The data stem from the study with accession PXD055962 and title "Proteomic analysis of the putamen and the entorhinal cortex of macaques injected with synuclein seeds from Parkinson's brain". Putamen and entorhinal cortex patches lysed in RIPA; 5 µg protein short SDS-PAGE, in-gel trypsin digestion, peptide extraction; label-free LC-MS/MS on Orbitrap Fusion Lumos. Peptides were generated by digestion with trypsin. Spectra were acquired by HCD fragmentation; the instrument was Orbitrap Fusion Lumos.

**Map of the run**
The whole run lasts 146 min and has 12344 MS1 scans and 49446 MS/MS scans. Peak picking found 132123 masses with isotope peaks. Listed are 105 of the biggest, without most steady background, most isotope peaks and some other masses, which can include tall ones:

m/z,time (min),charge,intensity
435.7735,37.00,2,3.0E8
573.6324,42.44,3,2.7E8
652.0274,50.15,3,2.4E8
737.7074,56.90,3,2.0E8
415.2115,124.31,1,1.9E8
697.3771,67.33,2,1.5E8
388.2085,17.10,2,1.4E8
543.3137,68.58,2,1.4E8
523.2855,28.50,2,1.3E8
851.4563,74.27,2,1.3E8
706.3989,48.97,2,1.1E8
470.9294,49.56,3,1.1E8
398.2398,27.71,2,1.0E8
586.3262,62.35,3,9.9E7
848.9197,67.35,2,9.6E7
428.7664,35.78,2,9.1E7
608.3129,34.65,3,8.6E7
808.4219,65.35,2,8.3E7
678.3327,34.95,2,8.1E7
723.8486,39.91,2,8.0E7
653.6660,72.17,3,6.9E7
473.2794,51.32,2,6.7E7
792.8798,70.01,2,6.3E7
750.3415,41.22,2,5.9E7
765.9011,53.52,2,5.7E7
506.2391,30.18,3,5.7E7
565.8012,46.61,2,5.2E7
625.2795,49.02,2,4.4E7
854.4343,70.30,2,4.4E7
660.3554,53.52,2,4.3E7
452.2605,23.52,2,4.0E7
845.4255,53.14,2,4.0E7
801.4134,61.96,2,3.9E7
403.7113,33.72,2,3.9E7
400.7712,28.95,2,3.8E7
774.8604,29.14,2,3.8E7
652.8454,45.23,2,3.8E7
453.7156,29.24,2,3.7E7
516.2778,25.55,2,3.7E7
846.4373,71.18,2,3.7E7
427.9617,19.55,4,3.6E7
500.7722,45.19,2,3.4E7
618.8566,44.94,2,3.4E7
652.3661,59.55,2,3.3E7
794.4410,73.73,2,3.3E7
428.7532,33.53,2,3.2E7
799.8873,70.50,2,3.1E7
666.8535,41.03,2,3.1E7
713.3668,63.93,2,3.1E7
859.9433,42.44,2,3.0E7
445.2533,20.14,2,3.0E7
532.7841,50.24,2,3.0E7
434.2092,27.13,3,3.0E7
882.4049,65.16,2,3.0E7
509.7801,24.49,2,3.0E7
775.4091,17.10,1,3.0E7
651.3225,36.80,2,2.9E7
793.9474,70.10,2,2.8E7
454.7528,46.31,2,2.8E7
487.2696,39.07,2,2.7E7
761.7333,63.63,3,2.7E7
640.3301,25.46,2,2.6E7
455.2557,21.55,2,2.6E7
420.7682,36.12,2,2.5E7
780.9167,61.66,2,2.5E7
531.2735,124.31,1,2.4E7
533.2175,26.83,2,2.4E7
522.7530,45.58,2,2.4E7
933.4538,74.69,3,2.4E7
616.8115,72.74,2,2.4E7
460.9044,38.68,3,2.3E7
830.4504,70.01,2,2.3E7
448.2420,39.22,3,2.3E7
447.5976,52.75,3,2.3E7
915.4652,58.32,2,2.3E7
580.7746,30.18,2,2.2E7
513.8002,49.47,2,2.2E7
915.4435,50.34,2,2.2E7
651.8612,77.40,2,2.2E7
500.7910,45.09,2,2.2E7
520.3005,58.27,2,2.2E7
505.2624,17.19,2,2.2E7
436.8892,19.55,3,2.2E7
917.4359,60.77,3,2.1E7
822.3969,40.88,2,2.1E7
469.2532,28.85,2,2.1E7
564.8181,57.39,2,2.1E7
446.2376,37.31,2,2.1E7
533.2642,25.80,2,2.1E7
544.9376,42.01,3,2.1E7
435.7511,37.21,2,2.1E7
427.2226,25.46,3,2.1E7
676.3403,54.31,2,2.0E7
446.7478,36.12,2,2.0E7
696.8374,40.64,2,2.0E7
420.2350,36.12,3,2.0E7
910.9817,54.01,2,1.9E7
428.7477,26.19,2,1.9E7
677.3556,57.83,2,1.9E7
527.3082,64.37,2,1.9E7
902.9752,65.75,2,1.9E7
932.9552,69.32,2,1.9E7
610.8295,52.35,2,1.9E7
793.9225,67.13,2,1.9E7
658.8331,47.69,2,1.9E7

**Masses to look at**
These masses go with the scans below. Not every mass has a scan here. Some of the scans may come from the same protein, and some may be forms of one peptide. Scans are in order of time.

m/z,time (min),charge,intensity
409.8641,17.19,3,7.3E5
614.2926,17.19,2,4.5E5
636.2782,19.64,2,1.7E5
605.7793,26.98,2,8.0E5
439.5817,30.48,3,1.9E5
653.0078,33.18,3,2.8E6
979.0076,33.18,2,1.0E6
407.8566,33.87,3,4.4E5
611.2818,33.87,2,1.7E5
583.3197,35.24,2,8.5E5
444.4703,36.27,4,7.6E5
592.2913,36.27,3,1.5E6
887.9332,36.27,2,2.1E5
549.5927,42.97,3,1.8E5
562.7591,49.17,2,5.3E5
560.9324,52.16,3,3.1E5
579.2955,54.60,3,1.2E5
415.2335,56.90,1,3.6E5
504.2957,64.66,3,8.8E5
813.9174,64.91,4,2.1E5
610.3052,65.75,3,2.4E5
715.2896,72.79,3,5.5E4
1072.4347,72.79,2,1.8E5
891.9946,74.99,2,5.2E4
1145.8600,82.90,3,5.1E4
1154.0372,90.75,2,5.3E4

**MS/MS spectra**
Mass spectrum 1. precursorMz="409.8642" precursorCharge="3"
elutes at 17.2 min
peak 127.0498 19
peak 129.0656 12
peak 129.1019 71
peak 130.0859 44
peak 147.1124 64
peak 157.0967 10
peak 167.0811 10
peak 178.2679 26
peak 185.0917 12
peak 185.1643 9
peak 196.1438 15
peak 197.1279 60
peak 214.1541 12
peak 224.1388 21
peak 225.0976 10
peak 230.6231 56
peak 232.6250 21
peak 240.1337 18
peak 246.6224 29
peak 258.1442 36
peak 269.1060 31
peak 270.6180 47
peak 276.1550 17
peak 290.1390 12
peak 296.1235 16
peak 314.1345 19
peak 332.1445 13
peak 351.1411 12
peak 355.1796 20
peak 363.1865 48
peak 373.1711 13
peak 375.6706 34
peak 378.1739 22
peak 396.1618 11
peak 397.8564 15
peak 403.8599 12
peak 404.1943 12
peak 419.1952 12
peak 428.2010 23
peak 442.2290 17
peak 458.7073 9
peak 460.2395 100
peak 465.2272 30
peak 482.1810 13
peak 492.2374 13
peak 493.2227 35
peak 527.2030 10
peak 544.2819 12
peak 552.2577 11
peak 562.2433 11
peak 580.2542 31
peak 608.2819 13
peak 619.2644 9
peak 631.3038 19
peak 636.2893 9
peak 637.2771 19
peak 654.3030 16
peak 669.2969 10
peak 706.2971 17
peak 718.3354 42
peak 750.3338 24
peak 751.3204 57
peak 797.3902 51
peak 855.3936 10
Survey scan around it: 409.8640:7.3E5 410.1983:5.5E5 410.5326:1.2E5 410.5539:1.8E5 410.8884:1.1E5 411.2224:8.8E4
Ions assigned:
  147.11 y1 +K
  276.16 y2 +E
  363.19 y3 +S
  460.24 y4 +P
  230.62 y4(2+)
  631.30 y6 +GN
  718.34 y7 +S
  855.39 y8 +H
  428.20 y8(2+)
  654.30 b6
  129.10 y1-18
  130.09 y1-17
  258.14 y2-18
  442.23 y4-18
  419.20 y8-18(2+)
  224.14 b2-18
  355.18 b3-18
  492.24 b4-18
  493.22 b4-17
  246.62 b4-18(2+)
  580.25 b5-17
  290.14 b5-18(2+)
  636.29 b6-18
  637.28 b6-17
  750.33 b7-18
  751.32 b7-17
  375.67 b7-18(2+)
  214.15 a2
  403.86 precursor-18(3+)
  157.10 internal PS-28
  167.08 internal PS-18
  185.09 internal PS
  225.10 internal HS
  269.11 internal MH
  296.12 internal PSE-18
  314.13 internal PSE
  396.16 internal HSGN
  404.19 precursor-18(3+) 13C
ID: QLMHSGNPSEK
Confidence in the match: confident, 99%

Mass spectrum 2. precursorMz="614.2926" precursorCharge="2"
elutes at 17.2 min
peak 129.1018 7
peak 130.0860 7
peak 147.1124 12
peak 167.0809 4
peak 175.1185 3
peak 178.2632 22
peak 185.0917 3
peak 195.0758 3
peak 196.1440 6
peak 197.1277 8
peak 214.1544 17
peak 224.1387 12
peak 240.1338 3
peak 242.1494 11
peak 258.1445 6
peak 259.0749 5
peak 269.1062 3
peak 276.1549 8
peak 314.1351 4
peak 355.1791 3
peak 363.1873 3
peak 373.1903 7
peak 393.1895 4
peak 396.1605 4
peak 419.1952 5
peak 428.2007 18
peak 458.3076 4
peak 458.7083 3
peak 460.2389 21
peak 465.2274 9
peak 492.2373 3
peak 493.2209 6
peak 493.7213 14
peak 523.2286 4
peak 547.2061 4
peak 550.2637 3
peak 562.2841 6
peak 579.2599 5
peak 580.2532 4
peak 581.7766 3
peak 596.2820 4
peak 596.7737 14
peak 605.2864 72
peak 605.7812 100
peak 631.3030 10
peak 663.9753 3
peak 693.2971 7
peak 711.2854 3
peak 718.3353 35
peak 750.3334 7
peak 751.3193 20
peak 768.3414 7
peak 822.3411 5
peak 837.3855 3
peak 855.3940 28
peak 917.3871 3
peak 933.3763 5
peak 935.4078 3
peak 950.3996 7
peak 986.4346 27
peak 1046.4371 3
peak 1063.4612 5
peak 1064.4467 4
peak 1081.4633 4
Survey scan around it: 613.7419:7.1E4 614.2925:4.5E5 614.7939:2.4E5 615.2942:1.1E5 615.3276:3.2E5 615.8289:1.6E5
Same neutral mass as scan 1, at another charge and at about the same time. Recurring here: that scan's y1, y2, y3, y4, y6, y7, y8 and y8(2+).
Ions assigned:
  147.11 y1 +K
  276.15 y2 +E
  363.19 y3 +S
  460.24 y4 +P
  631.30 y6 +GN
  718.34 y7 +S
  855.39 y8 +H
  428.20 y8(2+)
  986.43 y9 +M
  493.72 y9(2+)
  550.26 y10(2+) +L
  242.15 b2 +QL
  373.19 b3 +M
  768.34 b7
  1081.46 b10 +PSE
  129.10 y1-18
  130.09 y1-17
  258.14 y2-18
  837.39 y8-18
  419.20 y8-18(2+)
  224.14 b2-18
  355.18 b3-18
  492.24 b4-18
  493.22 b4-17
  580.25 b5-17
  750.33 b7-18
  751.32 b7-17
  935.41 b9-17
  1063.46 b10-18
  1064.45 b10-17
  214.15 a2
  605.29 precursor-18(2+)
  605.78 precursor-17(2+)
  167.08 internal PS-18
  185.09 internal PS
  269.11 internal MH
  314.14 internal PSE
  396.16 internal HSGN
ID: QLMHSGNPSEK
Confidence in the match: confident, 99%
Probably mixed in: EM[+15.9949]QENDASMR, charge 2, m/z 613.74; its peaks: y1 175.12, y3 393.19, y6 693.30, y7 822.34, y8 950.40

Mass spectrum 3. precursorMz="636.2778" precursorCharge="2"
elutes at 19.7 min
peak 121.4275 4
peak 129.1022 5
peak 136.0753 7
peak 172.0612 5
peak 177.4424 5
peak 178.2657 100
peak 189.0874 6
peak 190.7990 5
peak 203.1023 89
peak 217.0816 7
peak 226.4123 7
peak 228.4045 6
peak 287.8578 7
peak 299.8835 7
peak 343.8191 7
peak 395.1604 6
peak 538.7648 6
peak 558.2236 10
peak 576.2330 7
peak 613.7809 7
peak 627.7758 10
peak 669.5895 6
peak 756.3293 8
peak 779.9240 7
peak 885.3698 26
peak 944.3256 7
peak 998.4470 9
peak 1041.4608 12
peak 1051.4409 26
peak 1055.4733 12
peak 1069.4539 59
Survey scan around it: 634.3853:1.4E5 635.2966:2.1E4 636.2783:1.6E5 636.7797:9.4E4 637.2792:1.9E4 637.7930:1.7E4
Ions assigned:
  203.10 y2 +PS
  998.45 y10
  1055.47 y11 +G
  217.08 b2 +SE
  756.33 b8
  885.37 b9 +E
  1069.45 b11 +PS
  1051.44 b11-18
  189.09 a2
  1041.46 a11
ID: SEGPGRGDEPSPS
Confidence in the match: probable, 90%

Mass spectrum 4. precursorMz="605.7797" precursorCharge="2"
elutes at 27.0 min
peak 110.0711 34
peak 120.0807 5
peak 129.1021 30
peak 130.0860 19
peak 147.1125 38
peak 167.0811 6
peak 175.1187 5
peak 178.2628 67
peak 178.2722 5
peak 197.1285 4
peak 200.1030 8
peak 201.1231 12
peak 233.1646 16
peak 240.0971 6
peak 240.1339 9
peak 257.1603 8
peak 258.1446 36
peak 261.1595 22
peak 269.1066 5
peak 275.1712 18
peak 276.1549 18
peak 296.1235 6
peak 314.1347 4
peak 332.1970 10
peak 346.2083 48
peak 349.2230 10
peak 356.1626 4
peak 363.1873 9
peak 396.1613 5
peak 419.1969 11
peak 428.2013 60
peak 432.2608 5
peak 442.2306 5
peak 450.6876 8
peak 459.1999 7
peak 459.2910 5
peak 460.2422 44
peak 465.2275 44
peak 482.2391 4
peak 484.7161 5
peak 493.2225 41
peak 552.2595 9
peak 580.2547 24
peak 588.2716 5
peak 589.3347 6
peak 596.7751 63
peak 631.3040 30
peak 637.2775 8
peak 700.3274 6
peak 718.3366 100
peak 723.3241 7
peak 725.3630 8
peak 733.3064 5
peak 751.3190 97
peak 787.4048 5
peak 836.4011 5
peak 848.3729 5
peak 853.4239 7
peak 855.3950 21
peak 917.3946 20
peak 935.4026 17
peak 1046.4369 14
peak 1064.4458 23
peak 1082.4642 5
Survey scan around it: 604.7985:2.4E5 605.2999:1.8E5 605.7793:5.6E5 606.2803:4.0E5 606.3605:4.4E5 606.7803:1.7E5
Against scan 2, this peptide measures about 17.03 Da lighter. Recurring here: that scan's y1, y2, y3, y4, y6, y7, y8 and y8(2+). Shifted by that mass: scan 2's b3 to 356.16, b7 to 751.32, b10 to 1064.45.
Ions assigned:
  147.11 y1 +K
  276.15 y2 +E
  363.19 y3 +S
  460.24 y4 +P
  631.30 y6 +GN
  718.34 y7 +S
  855.40 y8 +H
  428.20 y8(2+)
  356.16 b3 +[-17.0265]-QLM
  493.22 b4 +H
  580.25 b5 +S
  637.28 b6 +G
  751.32 b7 +N
  848.37 b8 +P
  935.40 b9 +S
  1064.45 b10 +E
  129.10 y1-18
  130.09 y1-17
  258.14 y2-18
  442.23 y4-18
  700.33 y7-18
  419.20 y8-18(2+)
  484.72 y9-18(2+)
  733.31 b7-18
  917.39 b9-18
  459.20 b9-18(2+)
  1046.44 b10-18
  197.13 a2
  465.23 a4
  552.26 a5
  723.32 a7
  596.78 precursor-18(2+)
  269.11 internal MH
  296.12 internal PSE-18
  314.13 internal PSE
  396.16 internal HSGN
  110.07 immonium H
ID: [-17.0265]-QLMHSGNPSEK
Confidence in the match: confident, 99%

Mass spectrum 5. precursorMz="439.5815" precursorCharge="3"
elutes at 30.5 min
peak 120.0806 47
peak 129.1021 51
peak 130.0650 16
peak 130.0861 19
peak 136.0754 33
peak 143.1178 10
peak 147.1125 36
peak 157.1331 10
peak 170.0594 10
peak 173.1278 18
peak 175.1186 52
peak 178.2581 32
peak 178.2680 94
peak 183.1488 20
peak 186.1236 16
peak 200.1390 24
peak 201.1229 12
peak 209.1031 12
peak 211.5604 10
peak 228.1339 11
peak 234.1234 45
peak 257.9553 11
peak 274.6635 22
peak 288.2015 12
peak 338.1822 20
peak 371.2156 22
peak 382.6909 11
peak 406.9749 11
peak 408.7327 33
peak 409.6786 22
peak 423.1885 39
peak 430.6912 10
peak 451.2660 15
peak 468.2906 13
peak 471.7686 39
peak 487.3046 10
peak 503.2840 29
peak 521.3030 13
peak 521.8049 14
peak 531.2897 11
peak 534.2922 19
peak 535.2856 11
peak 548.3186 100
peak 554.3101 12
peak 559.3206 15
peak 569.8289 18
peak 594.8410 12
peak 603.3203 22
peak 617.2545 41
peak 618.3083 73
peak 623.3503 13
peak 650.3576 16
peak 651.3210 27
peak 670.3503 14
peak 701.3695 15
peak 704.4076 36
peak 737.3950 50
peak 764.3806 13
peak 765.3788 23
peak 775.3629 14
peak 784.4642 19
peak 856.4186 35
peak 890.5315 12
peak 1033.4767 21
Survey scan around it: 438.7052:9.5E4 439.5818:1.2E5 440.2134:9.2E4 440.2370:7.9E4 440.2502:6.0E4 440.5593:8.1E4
Ions assigned:
  175.12 y1 +R
  338.18 y2 +Y
  451.27 y3 +L
  548.32 y4 +P
  274.66 y4(2+)
  704.41 y6 +GV
  559.32 y9(2+) +VEK[+57.0215]
  594.84 y10(2+) +A
  623.35 y11(2+) +G
  670.35 b7
  531.29 y4-17
  228.13 internal GAV
  136.08 immonium Y
ID: AGAVEK[+57.0215]GVPLYR
Confidence in the match: likely, 65%
Next best: AGAVE[+57.0215]KGVPLYR - unlikely, 10%
Too few site-determining ions to place the modification firmly.

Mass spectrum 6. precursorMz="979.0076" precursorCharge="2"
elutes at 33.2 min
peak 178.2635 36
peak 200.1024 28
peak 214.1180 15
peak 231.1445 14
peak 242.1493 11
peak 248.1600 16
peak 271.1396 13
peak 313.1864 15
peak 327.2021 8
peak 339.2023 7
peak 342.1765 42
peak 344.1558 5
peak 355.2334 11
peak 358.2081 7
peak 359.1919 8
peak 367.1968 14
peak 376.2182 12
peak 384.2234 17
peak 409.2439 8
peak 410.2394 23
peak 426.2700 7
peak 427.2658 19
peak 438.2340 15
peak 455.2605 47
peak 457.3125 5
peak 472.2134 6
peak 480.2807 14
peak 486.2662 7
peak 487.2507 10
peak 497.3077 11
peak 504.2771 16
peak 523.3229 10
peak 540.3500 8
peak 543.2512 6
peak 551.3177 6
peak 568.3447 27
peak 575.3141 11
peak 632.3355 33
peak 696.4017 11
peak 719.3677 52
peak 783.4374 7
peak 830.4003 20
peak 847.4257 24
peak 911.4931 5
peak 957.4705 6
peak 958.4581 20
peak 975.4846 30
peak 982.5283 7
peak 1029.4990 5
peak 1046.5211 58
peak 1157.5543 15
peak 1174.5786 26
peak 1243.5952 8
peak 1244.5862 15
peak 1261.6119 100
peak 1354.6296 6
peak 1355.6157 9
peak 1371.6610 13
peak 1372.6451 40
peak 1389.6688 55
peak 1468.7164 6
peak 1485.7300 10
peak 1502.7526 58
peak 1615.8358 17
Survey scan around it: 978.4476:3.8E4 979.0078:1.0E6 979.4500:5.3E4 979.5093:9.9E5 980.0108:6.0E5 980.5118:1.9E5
Ions assigned:
  248.16 y2 +TK
  376.22 y3 +Q
  504.28 y4 +Q
  575.31 y5 +A
  632.34 y6 +G
  719.37 y7 +S
  847.43 y8 +Q
  975.48 y9 +Q
  1046.52 y10 +A
  1174.58 y11 +Q
  1261.61 y12 +S
  1389.67 y13 +Q
  1502.75 y14 +L
  1615.84 y15 +L
  214.12 b3 +AAA
  342.18 b4 +Q
  455.26 b5 +L
  568.34 b6 +L
  696.40 b7 +Q
  783.44 b8 +S
  911.49 b9 +Q
  982.53 b10 +A
  358.21 y3-18
  359.19 y3-17
  486.27 y4-18
  487.25 y4-17
  830.40 y8-17
  957.47 y9-18
  958.46 y9-17
  1029.50 y10-17
  1157.55 y11-17
  1243.60 y12-18
  1244.59 y12-17
  1371.66 y13-18
  1372.65 y13-17
  1485.73 y14-17
  438.23 b5-17
  551.32 b6-17
  427.27 a5
  540.35 a6
  200.10 internal AQ
  242.15 internal QL
  271.14 internal AAQ
  313.19 internal AQL
  344.16 internal QSQ
  355.23 internal QLL
  384.22 internal AAQL
  426.27 internal AQLL
ID: AAAQLLQSQAQQSGAQQTK
Confidence in the match: confident, 99%

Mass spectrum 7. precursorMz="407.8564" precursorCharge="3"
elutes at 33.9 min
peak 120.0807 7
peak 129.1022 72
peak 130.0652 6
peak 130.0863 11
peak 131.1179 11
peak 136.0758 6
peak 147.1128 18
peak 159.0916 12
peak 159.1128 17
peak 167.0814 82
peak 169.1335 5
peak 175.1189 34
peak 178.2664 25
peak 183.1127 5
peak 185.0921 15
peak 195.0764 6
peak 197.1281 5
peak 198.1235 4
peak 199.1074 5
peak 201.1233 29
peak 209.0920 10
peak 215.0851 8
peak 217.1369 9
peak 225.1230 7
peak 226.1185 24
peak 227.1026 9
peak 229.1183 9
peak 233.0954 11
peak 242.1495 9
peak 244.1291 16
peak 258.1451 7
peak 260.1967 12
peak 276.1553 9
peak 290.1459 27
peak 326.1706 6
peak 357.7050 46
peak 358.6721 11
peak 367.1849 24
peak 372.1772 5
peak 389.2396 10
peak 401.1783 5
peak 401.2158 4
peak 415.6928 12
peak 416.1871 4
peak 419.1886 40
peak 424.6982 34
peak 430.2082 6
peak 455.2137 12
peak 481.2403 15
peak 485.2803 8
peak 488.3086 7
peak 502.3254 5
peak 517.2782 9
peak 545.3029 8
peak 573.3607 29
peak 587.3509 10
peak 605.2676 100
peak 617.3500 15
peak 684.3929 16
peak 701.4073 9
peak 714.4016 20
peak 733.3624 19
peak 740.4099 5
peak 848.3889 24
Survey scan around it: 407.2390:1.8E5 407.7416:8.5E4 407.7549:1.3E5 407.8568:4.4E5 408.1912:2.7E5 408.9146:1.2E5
Ions assigned:
  175.12 y1 +R
  290.15 y2 +D
  419.19 y3 +E
  605.27 y4 +W
  733.36 y5 +K
  367.18 y5(2+)
  848.39 y6 +D
  424.70 y6(2+)
  481.24 y7(2+) +I
  401.18 y3-18
  358.67 y5-17(2+)
  415.69 y6-18(2+)
  416.19 y6-17(2+)
  233.10 a2
  430.21 internal DKW
  159.09 immonium W
ID: EMIDKWEDR
Confidence in the match: confident, 99%

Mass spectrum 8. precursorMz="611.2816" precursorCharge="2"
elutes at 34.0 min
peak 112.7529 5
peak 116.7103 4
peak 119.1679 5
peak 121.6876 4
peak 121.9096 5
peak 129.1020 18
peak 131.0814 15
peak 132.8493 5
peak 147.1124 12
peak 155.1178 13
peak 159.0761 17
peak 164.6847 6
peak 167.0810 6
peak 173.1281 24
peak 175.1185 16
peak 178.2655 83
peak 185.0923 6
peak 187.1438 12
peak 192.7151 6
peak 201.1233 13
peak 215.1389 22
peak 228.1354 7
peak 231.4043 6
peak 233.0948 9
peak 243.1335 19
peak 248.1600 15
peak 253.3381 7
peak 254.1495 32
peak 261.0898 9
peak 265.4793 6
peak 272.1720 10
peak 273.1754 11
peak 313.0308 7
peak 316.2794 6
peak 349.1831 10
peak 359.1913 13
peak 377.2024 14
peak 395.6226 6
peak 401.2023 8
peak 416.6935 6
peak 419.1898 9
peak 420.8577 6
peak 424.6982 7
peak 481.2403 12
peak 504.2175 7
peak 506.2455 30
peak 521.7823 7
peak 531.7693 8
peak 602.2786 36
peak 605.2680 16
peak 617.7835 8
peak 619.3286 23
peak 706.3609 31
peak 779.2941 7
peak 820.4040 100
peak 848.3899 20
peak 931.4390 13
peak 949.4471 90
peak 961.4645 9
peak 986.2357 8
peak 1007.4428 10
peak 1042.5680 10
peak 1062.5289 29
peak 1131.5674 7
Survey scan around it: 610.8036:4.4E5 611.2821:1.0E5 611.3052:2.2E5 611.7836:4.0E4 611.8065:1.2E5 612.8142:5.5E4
The same neutral mass as scan 7, in a different charge state and at about the same time. Shared peaks include scan 7's y1, y3, y4, y6, y6(2+) and y7(2+).
Ions assigned:
  175.12 y1 +R
  419.19 y3 +ED
  605.27 y4 +W
  848.39 y6 +DK
  424.70 y6(2+)
  961.46 y7 +I
  481.24 y7(2+)
  261.09 b2 +EM
  233.09 a2
  602.28 precursor-18(2+)
ID: EMIDKWEDR
Confidence in the match: probable, 90%

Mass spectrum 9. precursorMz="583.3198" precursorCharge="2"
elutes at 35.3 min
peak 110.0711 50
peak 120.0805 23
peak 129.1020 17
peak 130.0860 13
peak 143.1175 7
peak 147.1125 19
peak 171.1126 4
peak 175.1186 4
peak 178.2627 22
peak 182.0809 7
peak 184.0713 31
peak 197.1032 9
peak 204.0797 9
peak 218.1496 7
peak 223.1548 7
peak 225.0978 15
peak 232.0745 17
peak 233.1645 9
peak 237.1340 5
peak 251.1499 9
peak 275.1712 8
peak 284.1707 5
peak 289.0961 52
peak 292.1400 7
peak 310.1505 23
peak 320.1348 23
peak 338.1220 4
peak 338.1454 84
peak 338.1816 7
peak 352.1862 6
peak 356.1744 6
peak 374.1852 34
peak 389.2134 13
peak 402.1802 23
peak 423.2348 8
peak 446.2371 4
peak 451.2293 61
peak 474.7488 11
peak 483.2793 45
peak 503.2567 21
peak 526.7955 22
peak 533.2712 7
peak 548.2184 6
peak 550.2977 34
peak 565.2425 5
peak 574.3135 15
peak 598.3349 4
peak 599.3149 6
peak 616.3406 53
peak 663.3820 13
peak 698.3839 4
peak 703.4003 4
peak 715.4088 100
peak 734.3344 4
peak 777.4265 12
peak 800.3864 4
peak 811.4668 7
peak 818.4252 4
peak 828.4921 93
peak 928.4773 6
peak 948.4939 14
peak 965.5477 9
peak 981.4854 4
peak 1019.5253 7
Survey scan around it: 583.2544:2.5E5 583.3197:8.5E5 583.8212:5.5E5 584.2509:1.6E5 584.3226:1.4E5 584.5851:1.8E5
Ions assigned:
  147.11 y1 +K
  218.15 y2 +A
  275.17 y3 +G
  389.21 y4 +N
  503.26 y5 +N
  616.34 y6 +L
  715.41 y7 +V
  828.49 y8 +L
  965.55 y9 +H
  483.28 y9(2+)
  526.80 y10(2+) +S
  338.15 b3 +[+42.0106]-ASH
  451.23 b4 +L
  550.30 b5 +V
  663.38 b6 +L
  777.43 b7 +N
  446.24 b8(2+) +N
  948.49 b9 +G
  474.75 b9(2+)
  1019.53 b10 +A
  129.10 y1-18
  130.09 y1-17
  599.31 y6-17
  698.38 y7-17
  811.47 y8-17
  320.13 b3-18
  310.15 a3
  423.23 a4
  574.31 precursor-18(2+)
  197.10 internal SH-28
  223.15 internal HL-28
  225.10 internal SH
  251.15 internal HL
  338.18 internal SHL
  110.07 immonium H
ID: [+42.0106]-ASHLVLNNGAK
Confidence in the match: confident, 99%

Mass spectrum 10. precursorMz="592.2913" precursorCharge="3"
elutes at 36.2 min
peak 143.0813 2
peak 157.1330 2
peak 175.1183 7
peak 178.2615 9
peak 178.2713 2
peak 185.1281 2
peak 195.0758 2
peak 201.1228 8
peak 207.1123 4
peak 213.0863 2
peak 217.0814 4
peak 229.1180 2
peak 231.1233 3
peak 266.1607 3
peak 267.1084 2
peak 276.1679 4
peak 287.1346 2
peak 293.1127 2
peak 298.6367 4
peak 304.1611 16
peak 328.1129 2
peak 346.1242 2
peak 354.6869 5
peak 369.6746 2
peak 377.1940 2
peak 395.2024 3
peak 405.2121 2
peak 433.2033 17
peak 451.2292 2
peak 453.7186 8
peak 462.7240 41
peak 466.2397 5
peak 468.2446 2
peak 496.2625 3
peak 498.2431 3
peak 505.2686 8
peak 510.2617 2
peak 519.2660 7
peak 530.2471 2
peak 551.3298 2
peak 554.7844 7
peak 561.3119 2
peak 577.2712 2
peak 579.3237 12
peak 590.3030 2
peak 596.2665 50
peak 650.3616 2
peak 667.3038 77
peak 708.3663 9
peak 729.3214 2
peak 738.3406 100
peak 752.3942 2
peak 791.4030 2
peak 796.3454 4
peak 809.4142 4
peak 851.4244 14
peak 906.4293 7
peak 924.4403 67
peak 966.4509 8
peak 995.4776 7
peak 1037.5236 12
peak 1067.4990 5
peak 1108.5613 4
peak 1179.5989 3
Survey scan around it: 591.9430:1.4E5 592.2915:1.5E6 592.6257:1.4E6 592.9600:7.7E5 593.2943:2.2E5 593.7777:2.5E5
Ions assigned:
  175.12 y1 +R
  304.16 y2 +E
  433.20 y3 +E
  596.27 y4 +Y
  298.64 y4(2+)
  667.30 y5 +A
  738.34 y6 +A
  369.67 y6(2+)
  851.42 y7 +I
  966.45 y8 +D
  1067.50 y9 +T
  266.16 b2 +KH
  395.20 b3 +E
  466.24 b4 +A
  579.32 b5 +I
  708.37 b6 +E
  354.69 b6(2+)
  809.41 b7 +T
  405.21 b7(2+)
  924.44 b8 +D
  462.72 b8(2+)
  1037.52 b9 +I
  519.27 b9(2+)
  1108.56 b10 +A
  554.78 b10(2+)
  1179.60 b11 +A
  590.30 b11(2+)
  287.13 y2-17
  377.19 b3-18
  561.31 b5-18
  791.40 b7-18
  906.43 b8-18
  453.72 b8-18(2+)
  510.26 b9-18(2+)
  551.33 a5
  143.08 internal AA
  157.13 internal AI-28
  185.13 internal AI
  201.12 internal DI-28
  217.08 internal TD
  229.12 internal DI
  267.11 internal HE
  293.11 internal YE
  328.11 internal ETD-18
  346.12 internal ETD
  451.23 internal HEAI
ID: KHEAIETDIAAYEER
Confidence in the match: confident, 99%

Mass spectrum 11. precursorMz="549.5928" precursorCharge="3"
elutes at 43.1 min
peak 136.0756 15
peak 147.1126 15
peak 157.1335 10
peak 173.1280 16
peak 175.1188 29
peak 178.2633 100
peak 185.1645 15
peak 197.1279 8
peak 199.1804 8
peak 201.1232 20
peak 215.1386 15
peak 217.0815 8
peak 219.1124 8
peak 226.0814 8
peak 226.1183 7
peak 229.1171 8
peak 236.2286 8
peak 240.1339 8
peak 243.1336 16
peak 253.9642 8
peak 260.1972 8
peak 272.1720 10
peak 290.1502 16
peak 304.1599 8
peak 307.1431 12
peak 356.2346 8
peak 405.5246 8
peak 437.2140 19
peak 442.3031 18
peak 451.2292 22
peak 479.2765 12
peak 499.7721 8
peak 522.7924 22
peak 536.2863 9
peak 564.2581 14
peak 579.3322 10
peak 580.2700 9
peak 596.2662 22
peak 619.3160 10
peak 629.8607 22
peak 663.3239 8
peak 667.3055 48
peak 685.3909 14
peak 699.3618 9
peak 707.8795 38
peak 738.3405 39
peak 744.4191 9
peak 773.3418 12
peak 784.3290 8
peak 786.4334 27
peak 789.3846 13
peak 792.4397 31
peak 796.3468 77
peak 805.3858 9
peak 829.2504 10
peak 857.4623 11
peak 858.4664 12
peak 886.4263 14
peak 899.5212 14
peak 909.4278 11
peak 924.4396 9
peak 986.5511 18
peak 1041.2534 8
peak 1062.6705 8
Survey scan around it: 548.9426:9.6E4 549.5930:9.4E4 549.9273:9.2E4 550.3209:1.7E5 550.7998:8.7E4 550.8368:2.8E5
Compared with scan 10, the neutral mass is about 128.10 Da lighter. Recurring here: scan 10's y1, y2, y4, y5 and y6. Moved by the same mass: scan 10's b5 to 451.23 (b4 here), b6 to 580.27 (b5 here), b8 to 796.35 (b7 here), b9 to 909.43 (b8 here).
Ions assigned:
  175.12 y1 +R
  304.16 y2 +E
  596.27 y4 +YE
  667.31 y5 +A
  738.34 y6 +A
  437.21 y11(3+)
  451.23 b4
  226.12 b4(2+)
  580.27 b5 +E
  796.35 b7 +TD
  909.43 b8 +I
  136.08 immonium Y
ID: HEAIETDIAAYEER
Confidence in the match: confident, 99%
Probably mixed in: LSLTQDPVVK, charge 2, m/z 550.32; its peaks: y1 147.11, b2 201.12, y4 442.30, y6 685.39, y7 786.43, y8 899.52, y9 986.55

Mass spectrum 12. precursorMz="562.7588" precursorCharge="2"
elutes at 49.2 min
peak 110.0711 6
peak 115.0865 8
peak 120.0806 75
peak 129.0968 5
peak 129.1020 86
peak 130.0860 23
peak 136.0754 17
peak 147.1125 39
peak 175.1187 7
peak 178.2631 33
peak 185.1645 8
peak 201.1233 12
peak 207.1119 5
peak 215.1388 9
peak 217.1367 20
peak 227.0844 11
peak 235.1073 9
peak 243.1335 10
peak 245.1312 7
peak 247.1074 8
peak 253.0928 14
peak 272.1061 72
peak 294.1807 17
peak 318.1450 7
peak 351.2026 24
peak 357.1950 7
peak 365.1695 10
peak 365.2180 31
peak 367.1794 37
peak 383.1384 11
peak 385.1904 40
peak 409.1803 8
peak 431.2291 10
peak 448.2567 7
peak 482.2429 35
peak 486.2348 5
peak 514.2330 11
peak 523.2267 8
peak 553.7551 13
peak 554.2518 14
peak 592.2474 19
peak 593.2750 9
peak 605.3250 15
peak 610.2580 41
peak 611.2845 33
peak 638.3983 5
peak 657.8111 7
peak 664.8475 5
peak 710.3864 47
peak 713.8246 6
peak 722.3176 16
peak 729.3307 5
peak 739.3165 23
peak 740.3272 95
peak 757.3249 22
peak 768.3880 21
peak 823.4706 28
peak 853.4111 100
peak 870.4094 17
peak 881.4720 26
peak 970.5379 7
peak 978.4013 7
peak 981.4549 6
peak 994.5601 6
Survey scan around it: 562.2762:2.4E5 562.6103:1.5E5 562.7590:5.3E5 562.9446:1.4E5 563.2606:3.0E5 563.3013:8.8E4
Ions assigned:
  147.11 y1 +K
  294.18 y2 +F
  351.20 y3 +G
  482.24 y4 +M
  611.28 y5 +E
  740.33 y6 +E
  853.41 y7 +L
  272.11 b2 +C[+39.9949]K
  385.19 b3 +L
  514.23 b4 +E
  978.40 b8
  129.10 y1-18
  130.09 y1-17
  593.28 y5-18
  722.32 y6-18
  367.18 b3-18
  357.20 a3
  486.23 a4
  553.76 precursor-18(2+)
  215.14 internal LE-28
  243.13 internal LE
  120.08 immonium F
  554.25 precursor-18(2+) 13C
ID: C[+39.9949]KLEEMGFK
Confidence in the match: likely, 75%

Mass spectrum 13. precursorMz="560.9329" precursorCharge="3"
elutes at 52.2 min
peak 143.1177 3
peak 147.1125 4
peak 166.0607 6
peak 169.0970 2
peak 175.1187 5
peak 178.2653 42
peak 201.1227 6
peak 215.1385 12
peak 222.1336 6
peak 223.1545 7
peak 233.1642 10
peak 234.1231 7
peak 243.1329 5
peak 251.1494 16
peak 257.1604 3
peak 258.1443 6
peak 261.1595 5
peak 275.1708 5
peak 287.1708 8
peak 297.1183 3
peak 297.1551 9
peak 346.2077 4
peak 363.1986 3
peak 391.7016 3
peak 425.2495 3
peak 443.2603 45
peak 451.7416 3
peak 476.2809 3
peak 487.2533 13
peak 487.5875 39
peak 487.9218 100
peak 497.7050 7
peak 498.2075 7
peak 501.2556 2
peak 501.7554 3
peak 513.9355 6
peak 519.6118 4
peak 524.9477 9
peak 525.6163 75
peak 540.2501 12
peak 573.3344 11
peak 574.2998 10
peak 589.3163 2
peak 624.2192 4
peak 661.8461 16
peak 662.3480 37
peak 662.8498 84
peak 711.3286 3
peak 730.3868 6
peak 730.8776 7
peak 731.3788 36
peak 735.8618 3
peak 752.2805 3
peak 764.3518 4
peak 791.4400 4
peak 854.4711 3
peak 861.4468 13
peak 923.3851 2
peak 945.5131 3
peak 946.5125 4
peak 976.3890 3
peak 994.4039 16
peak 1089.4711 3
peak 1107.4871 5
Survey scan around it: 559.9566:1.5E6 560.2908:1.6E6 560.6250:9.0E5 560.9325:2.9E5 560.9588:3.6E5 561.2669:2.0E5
Ions assigned: no ion series assigned
ID: unknown

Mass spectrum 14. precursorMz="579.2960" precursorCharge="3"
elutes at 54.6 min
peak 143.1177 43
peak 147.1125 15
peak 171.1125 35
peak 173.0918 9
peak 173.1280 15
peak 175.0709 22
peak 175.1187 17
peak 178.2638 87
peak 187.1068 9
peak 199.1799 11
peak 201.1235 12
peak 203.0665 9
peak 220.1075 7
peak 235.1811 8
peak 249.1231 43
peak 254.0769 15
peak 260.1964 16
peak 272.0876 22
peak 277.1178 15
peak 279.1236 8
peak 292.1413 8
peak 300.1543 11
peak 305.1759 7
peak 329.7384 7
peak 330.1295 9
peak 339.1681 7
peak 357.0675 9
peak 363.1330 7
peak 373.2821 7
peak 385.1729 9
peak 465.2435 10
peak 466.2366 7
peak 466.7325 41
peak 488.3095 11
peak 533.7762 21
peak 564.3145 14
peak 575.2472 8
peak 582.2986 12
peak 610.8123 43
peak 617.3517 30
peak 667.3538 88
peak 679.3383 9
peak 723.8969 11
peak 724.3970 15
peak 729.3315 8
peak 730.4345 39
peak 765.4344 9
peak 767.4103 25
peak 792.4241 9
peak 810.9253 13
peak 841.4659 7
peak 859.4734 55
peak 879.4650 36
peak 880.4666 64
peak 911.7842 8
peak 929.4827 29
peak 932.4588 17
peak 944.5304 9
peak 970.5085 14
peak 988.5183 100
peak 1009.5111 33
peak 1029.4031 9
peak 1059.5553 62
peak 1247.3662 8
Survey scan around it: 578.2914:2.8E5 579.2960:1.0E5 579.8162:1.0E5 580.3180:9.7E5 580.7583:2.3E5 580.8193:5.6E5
Ions assigned:
  175.12 y1 +R
  564.31 y4 +E[+14.0157]FV
  679.34 y5 +D
  792.42 y6 +L
  929.48 y7 +H
  465.24 y7(2+)
  533.78 y8(2+) +H
  582.30 y9(2+) +P
  610.81 y10(2+) +G
  667.35 y11(2+) +L
  723.90 y12(2+) +I
  767.41 y13(2+) +S
  810.93 y14(2+) +S
  203.07 b2 +DS
  272.09 b3-18
  385.17 b4-18
  175.07 a2
  292.14 internal GPH
  724.40 y12(2+) 13C
ID: DSSILGPHHLDE[+14.0157]FVR
Confidence in the match: probable, 85%

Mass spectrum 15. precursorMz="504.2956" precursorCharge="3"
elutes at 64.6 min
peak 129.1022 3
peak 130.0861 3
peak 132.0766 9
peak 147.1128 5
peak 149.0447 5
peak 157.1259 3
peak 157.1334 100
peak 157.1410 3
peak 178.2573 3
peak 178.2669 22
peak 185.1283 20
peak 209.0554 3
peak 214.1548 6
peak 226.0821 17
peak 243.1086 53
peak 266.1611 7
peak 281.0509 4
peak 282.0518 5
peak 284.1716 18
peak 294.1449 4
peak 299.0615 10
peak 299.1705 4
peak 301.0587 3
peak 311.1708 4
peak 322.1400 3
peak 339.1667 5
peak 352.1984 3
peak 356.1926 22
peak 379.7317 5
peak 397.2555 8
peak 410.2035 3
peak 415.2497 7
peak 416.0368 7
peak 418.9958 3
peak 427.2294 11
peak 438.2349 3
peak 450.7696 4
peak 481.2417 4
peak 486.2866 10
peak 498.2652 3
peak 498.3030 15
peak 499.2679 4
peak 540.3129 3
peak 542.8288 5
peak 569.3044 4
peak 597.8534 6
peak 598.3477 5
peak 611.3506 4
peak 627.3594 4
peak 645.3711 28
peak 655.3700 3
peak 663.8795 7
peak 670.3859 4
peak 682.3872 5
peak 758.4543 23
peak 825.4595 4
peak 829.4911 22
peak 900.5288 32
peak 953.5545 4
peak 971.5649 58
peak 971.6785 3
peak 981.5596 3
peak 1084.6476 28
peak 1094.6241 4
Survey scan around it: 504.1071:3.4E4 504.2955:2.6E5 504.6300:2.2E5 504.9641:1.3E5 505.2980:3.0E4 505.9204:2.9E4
Ions assigned:
  147.11 y1 +K
  284.17 y2 +H
  397.26 y3 +I
  498.30 y4 +T
  645.37 y5 +F
  758.45 y6 +L
  379.73 y6(2+)
  829.49 y7 +A
  415.25 y7(2+)
  900.53 y8 +A
  450.77 y8(2+)
  971.56 y9 +A
  486.29 y9(2+)
  1084.65 y10 +I
  542.83 y10(2+)
  663.88 y12(2+) +NQ
  185.13 b2 +AI
  299.17 b3 +N
  427.23 b4 +Q
  540.31 b5 +I
  611.35 b6 +A
  682.39 b7 +A
  129.10 y1-18
  130.09 y1-17
  266.16 y2-18
  627.36 y5-18
  953.55 y9-18
  597.85 y11-18(2+)
  598.35 y11-17(2+)
  655.37 y12-17(2+)
  410.20 b4-17
  157.13 a2
  243.11 internal NQ
  352.20 internal TIH
  356.19 internal INQ
  499.27 internal FTIH
ID: AINQIAAALFTIHK
Confidence in the match: confident, 99%

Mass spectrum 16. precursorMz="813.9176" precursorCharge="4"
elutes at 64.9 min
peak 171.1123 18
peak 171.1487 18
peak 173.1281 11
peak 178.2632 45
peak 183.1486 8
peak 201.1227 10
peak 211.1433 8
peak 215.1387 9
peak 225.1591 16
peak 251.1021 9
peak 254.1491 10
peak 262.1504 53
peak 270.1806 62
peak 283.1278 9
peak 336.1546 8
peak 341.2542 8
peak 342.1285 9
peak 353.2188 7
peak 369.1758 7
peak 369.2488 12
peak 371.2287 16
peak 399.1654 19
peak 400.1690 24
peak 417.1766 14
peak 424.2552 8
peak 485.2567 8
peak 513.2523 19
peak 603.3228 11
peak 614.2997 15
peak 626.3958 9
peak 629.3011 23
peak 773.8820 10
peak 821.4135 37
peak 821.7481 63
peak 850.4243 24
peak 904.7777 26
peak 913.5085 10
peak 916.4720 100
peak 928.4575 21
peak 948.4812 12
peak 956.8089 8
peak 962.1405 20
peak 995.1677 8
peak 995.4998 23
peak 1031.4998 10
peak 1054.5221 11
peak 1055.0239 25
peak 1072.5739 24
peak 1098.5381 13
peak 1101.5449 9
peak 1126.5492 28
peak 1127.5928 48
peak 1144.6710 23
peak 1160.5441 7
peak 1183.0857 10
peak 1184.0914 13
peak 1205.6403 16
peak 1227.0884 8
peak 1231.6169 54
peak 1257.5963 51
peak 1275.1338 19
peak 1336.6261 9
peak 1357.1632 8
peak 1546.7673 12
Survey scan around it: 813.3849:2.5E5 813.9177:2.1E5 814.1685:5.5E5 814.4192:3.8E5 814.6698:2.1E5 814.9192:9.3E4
Ions assigned:
  262.15 y2 +SR
  916.47 y8
  1031.50 y9 +D
  1160.54 y10 +E
  1257.60 y11 +P
  629.30 y11(2+)
  948.48 y16(2+)
  1054.52 y18(2+) +PD
  1126.55 y20(2+) +GS
  1183.09 y21(2+) +L
  1231.62 y22(2+) +P
  821.41 y22(3+)
  1275.13 y23(2+) +S
  850.42 y23(3+)
  904.78 y24(3+) +Y
  928.46 y25(3+) +A
  962.14 y26(3+) +T
  995.17 y27(3+) +V
  171.11 b2 +GI
  270.18 b3 +V
  369.25 b4 +V
  341.25 a4
  173.13 internal VT-28
  183.15 internal PL-28
  201.12 internal VT
  211.14 internal PL
  251.10 internal YS
  336.15 internal TAY
  342.13 internal PED
  371.23 internal VVTA
  821.75 y22(3+) 13C
  995.50 y27(3+) 13C
  1055.02 y18(2+) 13C
ID: GIVVTAYSPLGSPDRPWAKPEDPSLLEDSR
Confidence in the match: confident, 99%

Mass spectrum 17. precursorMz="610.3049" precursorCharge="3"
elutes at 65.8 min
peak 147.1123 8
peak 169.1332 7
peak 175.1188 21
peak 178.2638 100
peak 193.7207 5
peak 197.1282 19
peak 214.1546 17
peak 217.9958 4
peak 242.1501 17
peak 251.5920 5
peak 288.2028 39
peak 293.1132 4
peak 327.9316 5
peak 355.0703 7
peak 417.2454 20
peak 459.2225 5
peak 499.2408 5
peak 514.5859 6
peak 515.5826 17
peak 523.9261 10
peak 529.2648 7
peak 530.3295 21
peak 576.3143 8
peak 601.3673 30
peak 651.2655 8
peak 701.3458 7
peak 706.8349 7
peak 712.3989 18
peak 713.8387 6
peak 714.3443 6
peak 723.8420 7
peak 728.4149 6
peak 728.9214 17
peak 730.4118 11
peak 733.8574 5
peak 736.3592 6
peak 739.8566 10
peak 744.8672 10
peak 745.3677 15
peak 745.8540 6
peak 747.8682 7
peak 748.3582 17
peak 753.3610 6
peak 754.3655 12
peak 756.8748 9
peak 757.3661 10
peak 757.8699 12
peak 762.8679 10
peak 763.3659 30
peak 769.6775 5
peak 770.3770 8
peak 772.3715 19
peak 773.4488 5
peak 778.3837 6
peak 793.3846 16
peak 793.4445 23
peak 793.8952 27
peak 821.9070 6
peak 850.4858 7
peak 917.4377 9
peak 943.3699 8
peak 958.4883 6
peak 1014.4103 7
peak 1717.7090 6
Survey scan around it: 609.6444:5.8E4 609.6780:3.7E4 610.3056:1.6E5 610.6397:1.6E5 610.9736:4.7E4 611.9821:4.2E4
Ions assigned:
  175.12 y1 +R
  288.20 y2 +L
  417.25 y3 +E
  530.33 y4 +L
  601.37 y5 +A
  754.37 y6 +E[+23.9581]
  917.44 y7 +Y
  459.22 y7(2+)
  745.85 y14(2+)
  242.15 b3 +AAV
  736.36 y6-18
  214.15 a3
ID: AAVPSGASTGIYEALELR with an aluminium ion in place of three protons (+23.958 Da); the site is not settled
Confidence in the match: probable, 90%

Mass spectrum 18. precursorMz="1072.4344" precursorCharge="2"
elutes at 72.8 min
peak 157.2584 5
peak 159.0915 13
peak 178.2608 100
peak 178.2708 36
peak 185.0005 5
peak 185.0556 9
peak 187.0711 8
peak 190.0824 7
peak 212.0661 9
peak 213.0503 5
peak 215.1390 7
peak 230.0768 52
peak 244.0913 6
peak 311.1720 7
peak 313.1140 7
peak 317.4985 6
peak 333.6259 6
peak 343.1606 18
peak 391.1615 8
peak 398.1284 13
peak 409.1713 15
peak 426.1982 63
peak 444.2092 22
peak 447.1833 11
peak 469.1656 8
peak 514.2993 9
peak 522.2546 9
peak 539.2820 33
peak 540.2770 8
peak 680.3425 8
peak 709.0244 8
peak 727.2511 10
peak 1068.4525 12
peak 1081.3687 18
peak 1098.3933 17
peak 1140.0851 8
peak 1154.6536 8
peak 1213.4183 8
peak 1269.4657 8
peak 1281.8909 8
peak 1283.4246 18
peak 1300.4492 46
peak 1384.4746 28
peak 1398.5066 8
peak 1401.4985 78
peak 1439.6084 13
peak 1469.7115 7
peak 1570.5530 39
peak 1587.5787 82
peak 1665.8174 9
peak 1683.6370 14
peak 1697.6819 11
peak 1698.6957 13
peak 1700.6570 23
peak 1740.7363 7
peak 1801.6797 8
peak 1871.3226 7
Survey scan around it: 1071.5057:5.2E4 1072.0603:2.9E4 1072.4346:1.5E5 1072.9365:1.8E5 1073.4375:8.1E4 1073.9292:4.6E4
Ions assigned:
  190.08 y2 +GN
  398.13 y4 +GE[+21.9819]
  469.17 y5 +A
  727.25 y7 +EE
  1098.39 y10 +QQD
  1213.42 y11 +D
  1300.45 y12 +S
  1401.50 y13 +T
  1587.58 y14 +W
  1700.66 y15 +L
  230.08 b2 +DN
  343.16 b3 +L
  444.21 b4 +T
  1081.37 y10-17
  1283.42 y12-17
  1384.47 y13-17
  1570.55 y14-17
  1683.64 y15-17
  212.07 b2-18
  213.05 b2-17
  426.20 b4-18
  539.28 b5-18
  215.14 internal LT
  244.09 internal DQ
  514.30 internal LTLW
  159.09 immonium W
ID: DNLTLWTSDQQDEEAGEGN and a sodium ion in place of a proton (+21.982 Da), position not fixed by the fragments
Confidence in the match: probable, 90%

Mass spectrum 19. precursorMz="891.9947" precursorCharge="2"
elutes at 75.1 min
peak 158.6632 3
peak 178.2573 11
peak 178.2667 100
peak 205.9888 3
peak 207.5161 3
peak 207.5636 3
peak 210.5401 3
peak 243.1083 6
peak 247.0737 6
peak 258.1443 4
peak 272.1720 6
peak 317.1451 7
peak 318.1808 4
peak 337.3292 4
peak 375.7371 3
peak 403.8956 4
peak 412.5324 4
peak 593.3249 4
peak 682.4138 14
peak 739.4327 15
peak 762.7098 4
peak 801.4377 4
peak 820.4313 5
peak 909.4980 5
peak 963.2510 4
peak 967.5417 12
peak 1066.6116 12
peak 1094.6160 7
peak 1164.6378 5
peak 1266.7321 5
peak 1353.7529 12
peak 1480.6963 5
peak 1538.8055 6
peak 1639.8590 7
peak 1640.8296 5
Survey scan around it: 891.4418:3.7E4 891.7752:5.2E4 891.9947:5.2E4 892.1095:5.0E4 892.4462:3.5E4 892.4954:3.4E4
Ions assigned:
  682.41 y6
  739.43 y7 +G
  967.54 y9 +DL
  1066.61 y10 +V
  1266.73 y12 +SL
  1353.75 y13 +S
  317.15 b4
  258.14 y2-18
ID: STAGLSSLVDLGPPLVEK
Confidence in the match: probable, 90%

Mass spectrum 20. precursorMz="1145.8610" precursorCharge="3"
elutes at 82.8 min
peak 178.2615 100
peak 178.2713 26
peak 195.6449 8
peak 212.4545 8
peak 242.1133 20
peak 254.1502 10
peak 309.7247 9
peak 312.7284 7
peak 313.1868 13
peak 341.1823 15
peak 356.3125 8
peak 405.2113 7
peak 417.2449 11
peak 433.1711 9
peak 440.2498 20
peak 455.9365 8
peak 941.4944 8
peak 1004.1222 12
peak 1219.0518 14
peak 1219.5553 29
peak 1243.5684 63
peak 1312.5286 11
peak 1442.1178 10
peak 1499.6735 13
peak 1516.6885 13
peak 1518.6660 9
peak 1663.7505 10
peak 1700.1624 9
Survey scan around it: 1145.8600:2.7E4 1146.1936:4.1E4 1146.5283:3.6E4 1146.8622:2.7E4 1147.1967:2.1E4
Ions assigned:
  417.24 y3 +LER
  1243.57 y10
  1516.69 y12 +C[+57.0215]I
  1663.75 y13 +F
  1219.05 y20(2+)
  1442.12 y24(2+)
  242.11 b3 +SPG
  341.18 b4 +V
  440.25 b5 +V
  313.19 a4
  254.15 internal PGV
  433.17 internal PGYD
  1219.56 y20(2+) 13C
ID: SPGVVISDDEPGYDLDLFC[+57.0215]IPNHYAEDLER
Confidence in the match: probable, 90%

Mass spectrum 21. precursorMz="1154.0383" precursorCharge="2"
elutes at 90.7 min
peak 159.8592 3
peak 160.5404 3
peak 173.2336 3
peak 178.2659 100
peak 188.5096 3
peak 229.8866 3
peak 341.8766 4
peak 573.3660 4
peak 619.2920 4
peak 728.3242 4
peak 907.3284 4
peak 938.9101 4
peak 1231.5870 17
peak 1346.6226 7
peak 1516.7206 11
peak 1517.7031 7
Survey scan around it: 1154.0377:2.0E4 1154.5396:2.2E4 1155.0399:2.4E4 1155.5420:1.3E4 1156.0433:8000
Ions assigned:
  619.29 y5
  1231.59 y10
  1346.62 y11 +D
  1516.72 y13 +GL
  728.32 internal PC[+57.0215]LLED
ID: EDQFSALGLDPC[+57.0215]LLEDELDK
Confidence in the match: possible, 60%

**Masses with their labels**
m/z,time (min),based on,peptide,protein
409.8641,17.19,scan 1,QLMHSGNPSEK,SPTBN1
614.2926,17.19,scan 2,QLMHSGNPSEK,SPTBN1
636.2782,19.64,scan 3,SEGPGRGDEPSPS,ATAD3A
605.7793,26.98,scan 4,[-17.0265]-QLMHSGNPSEK,SPTBN1
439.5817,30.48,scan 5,AGAVEK[+57.0215]GVPLYR (uncertain),"phosphopyruvate hydratase (A0A096MWA8), if the peptide is right"
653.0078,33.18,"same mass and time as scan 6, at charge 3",AAAQLLQSQAQQSGAQQTK,SEPTIN11
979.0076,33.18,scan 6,AAAQLLQSQAQQSGAQQTK,SEPTIN11
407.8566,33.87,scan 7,EMIDKWEDR,SPTBN1
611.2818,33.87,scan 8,EMIDKWEDR,SPTBN1
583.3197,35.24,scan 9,[+42.0106]-ASHLVLNNGAK,aldose reductase (A0A096N0G7)
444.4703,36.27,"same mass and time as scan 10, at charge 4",KHEAIETDIAAYEER,SPTBN1
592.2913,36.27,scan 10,KHEAIETDIAAYEER,SPTBN1
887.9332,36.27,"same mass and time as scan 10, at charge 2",KHEAIETDIAAYEER,SPTBN1
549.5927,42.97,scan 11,HEAIETDIAAYEER,SPTBN1
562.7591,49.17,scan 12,C[+39.9949]KLEEMGFK (uncertain),"SEPTIN11, if the peptide is right"
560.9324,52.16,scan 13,no label,-
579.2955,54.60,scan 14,DSSILGPHHLDE[+14.0157]FVR,CACNA1E
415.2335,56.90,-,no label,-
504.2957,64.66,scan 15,AINQIAAALFTIHK,NCKAP1
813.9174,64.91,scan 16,GIVVTAYSPLGSPDRPWAKPEDPSLLEDSR,aldose reductase (A0A096N0G7)
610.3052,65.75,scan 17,AAVPSGASTGIYEALELR with an aluminium ion in place of three protons (+23.958 Da) (unlocalised),phosphopyruvate hydratase (A0A096MWA8)
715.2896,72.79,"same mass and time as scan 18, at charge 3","DNLTLWTSDQQDEEAGEGN, carrying a sodium ion in place of a proton (+21.982 Da) at an undetermined site",YWHAH
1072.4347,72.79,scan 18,"DNLTLWTSDQQDEEAGEGN plus a sodium ion in place of a proton (+21.982 Da), site not determined",YWHAH
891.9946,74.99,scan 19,STAGLSSLVDLGPPLVEK,KIAA1217 (A0A2I3MMC1)
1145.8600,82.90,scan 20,SPGVVISDDEPGYDLDLFC[+57.0215]IPNHYAEDLER,HPRT1
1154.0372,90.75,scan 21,EDQFSALGLDPC[+57.0215]LLEDELDK (uncertain),"SLC6A17, if the peptide is right"

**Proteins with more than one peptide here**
- Scans 1, 2, 4, 7, 8, 10 and 11: 4 peptides of Spectrin beta chain (SPTBN1, A0A096NAR9, Papio anubis). These scans cover residues 463-477, 914-924 and 2001-2009 of its 2364 residues.
- Scans 9 and 16: 2 peptides of aldose reductase (A0A096N0G7, Papio anubis). These scans cover residues 164-174 and 366-395 of its 478 residues.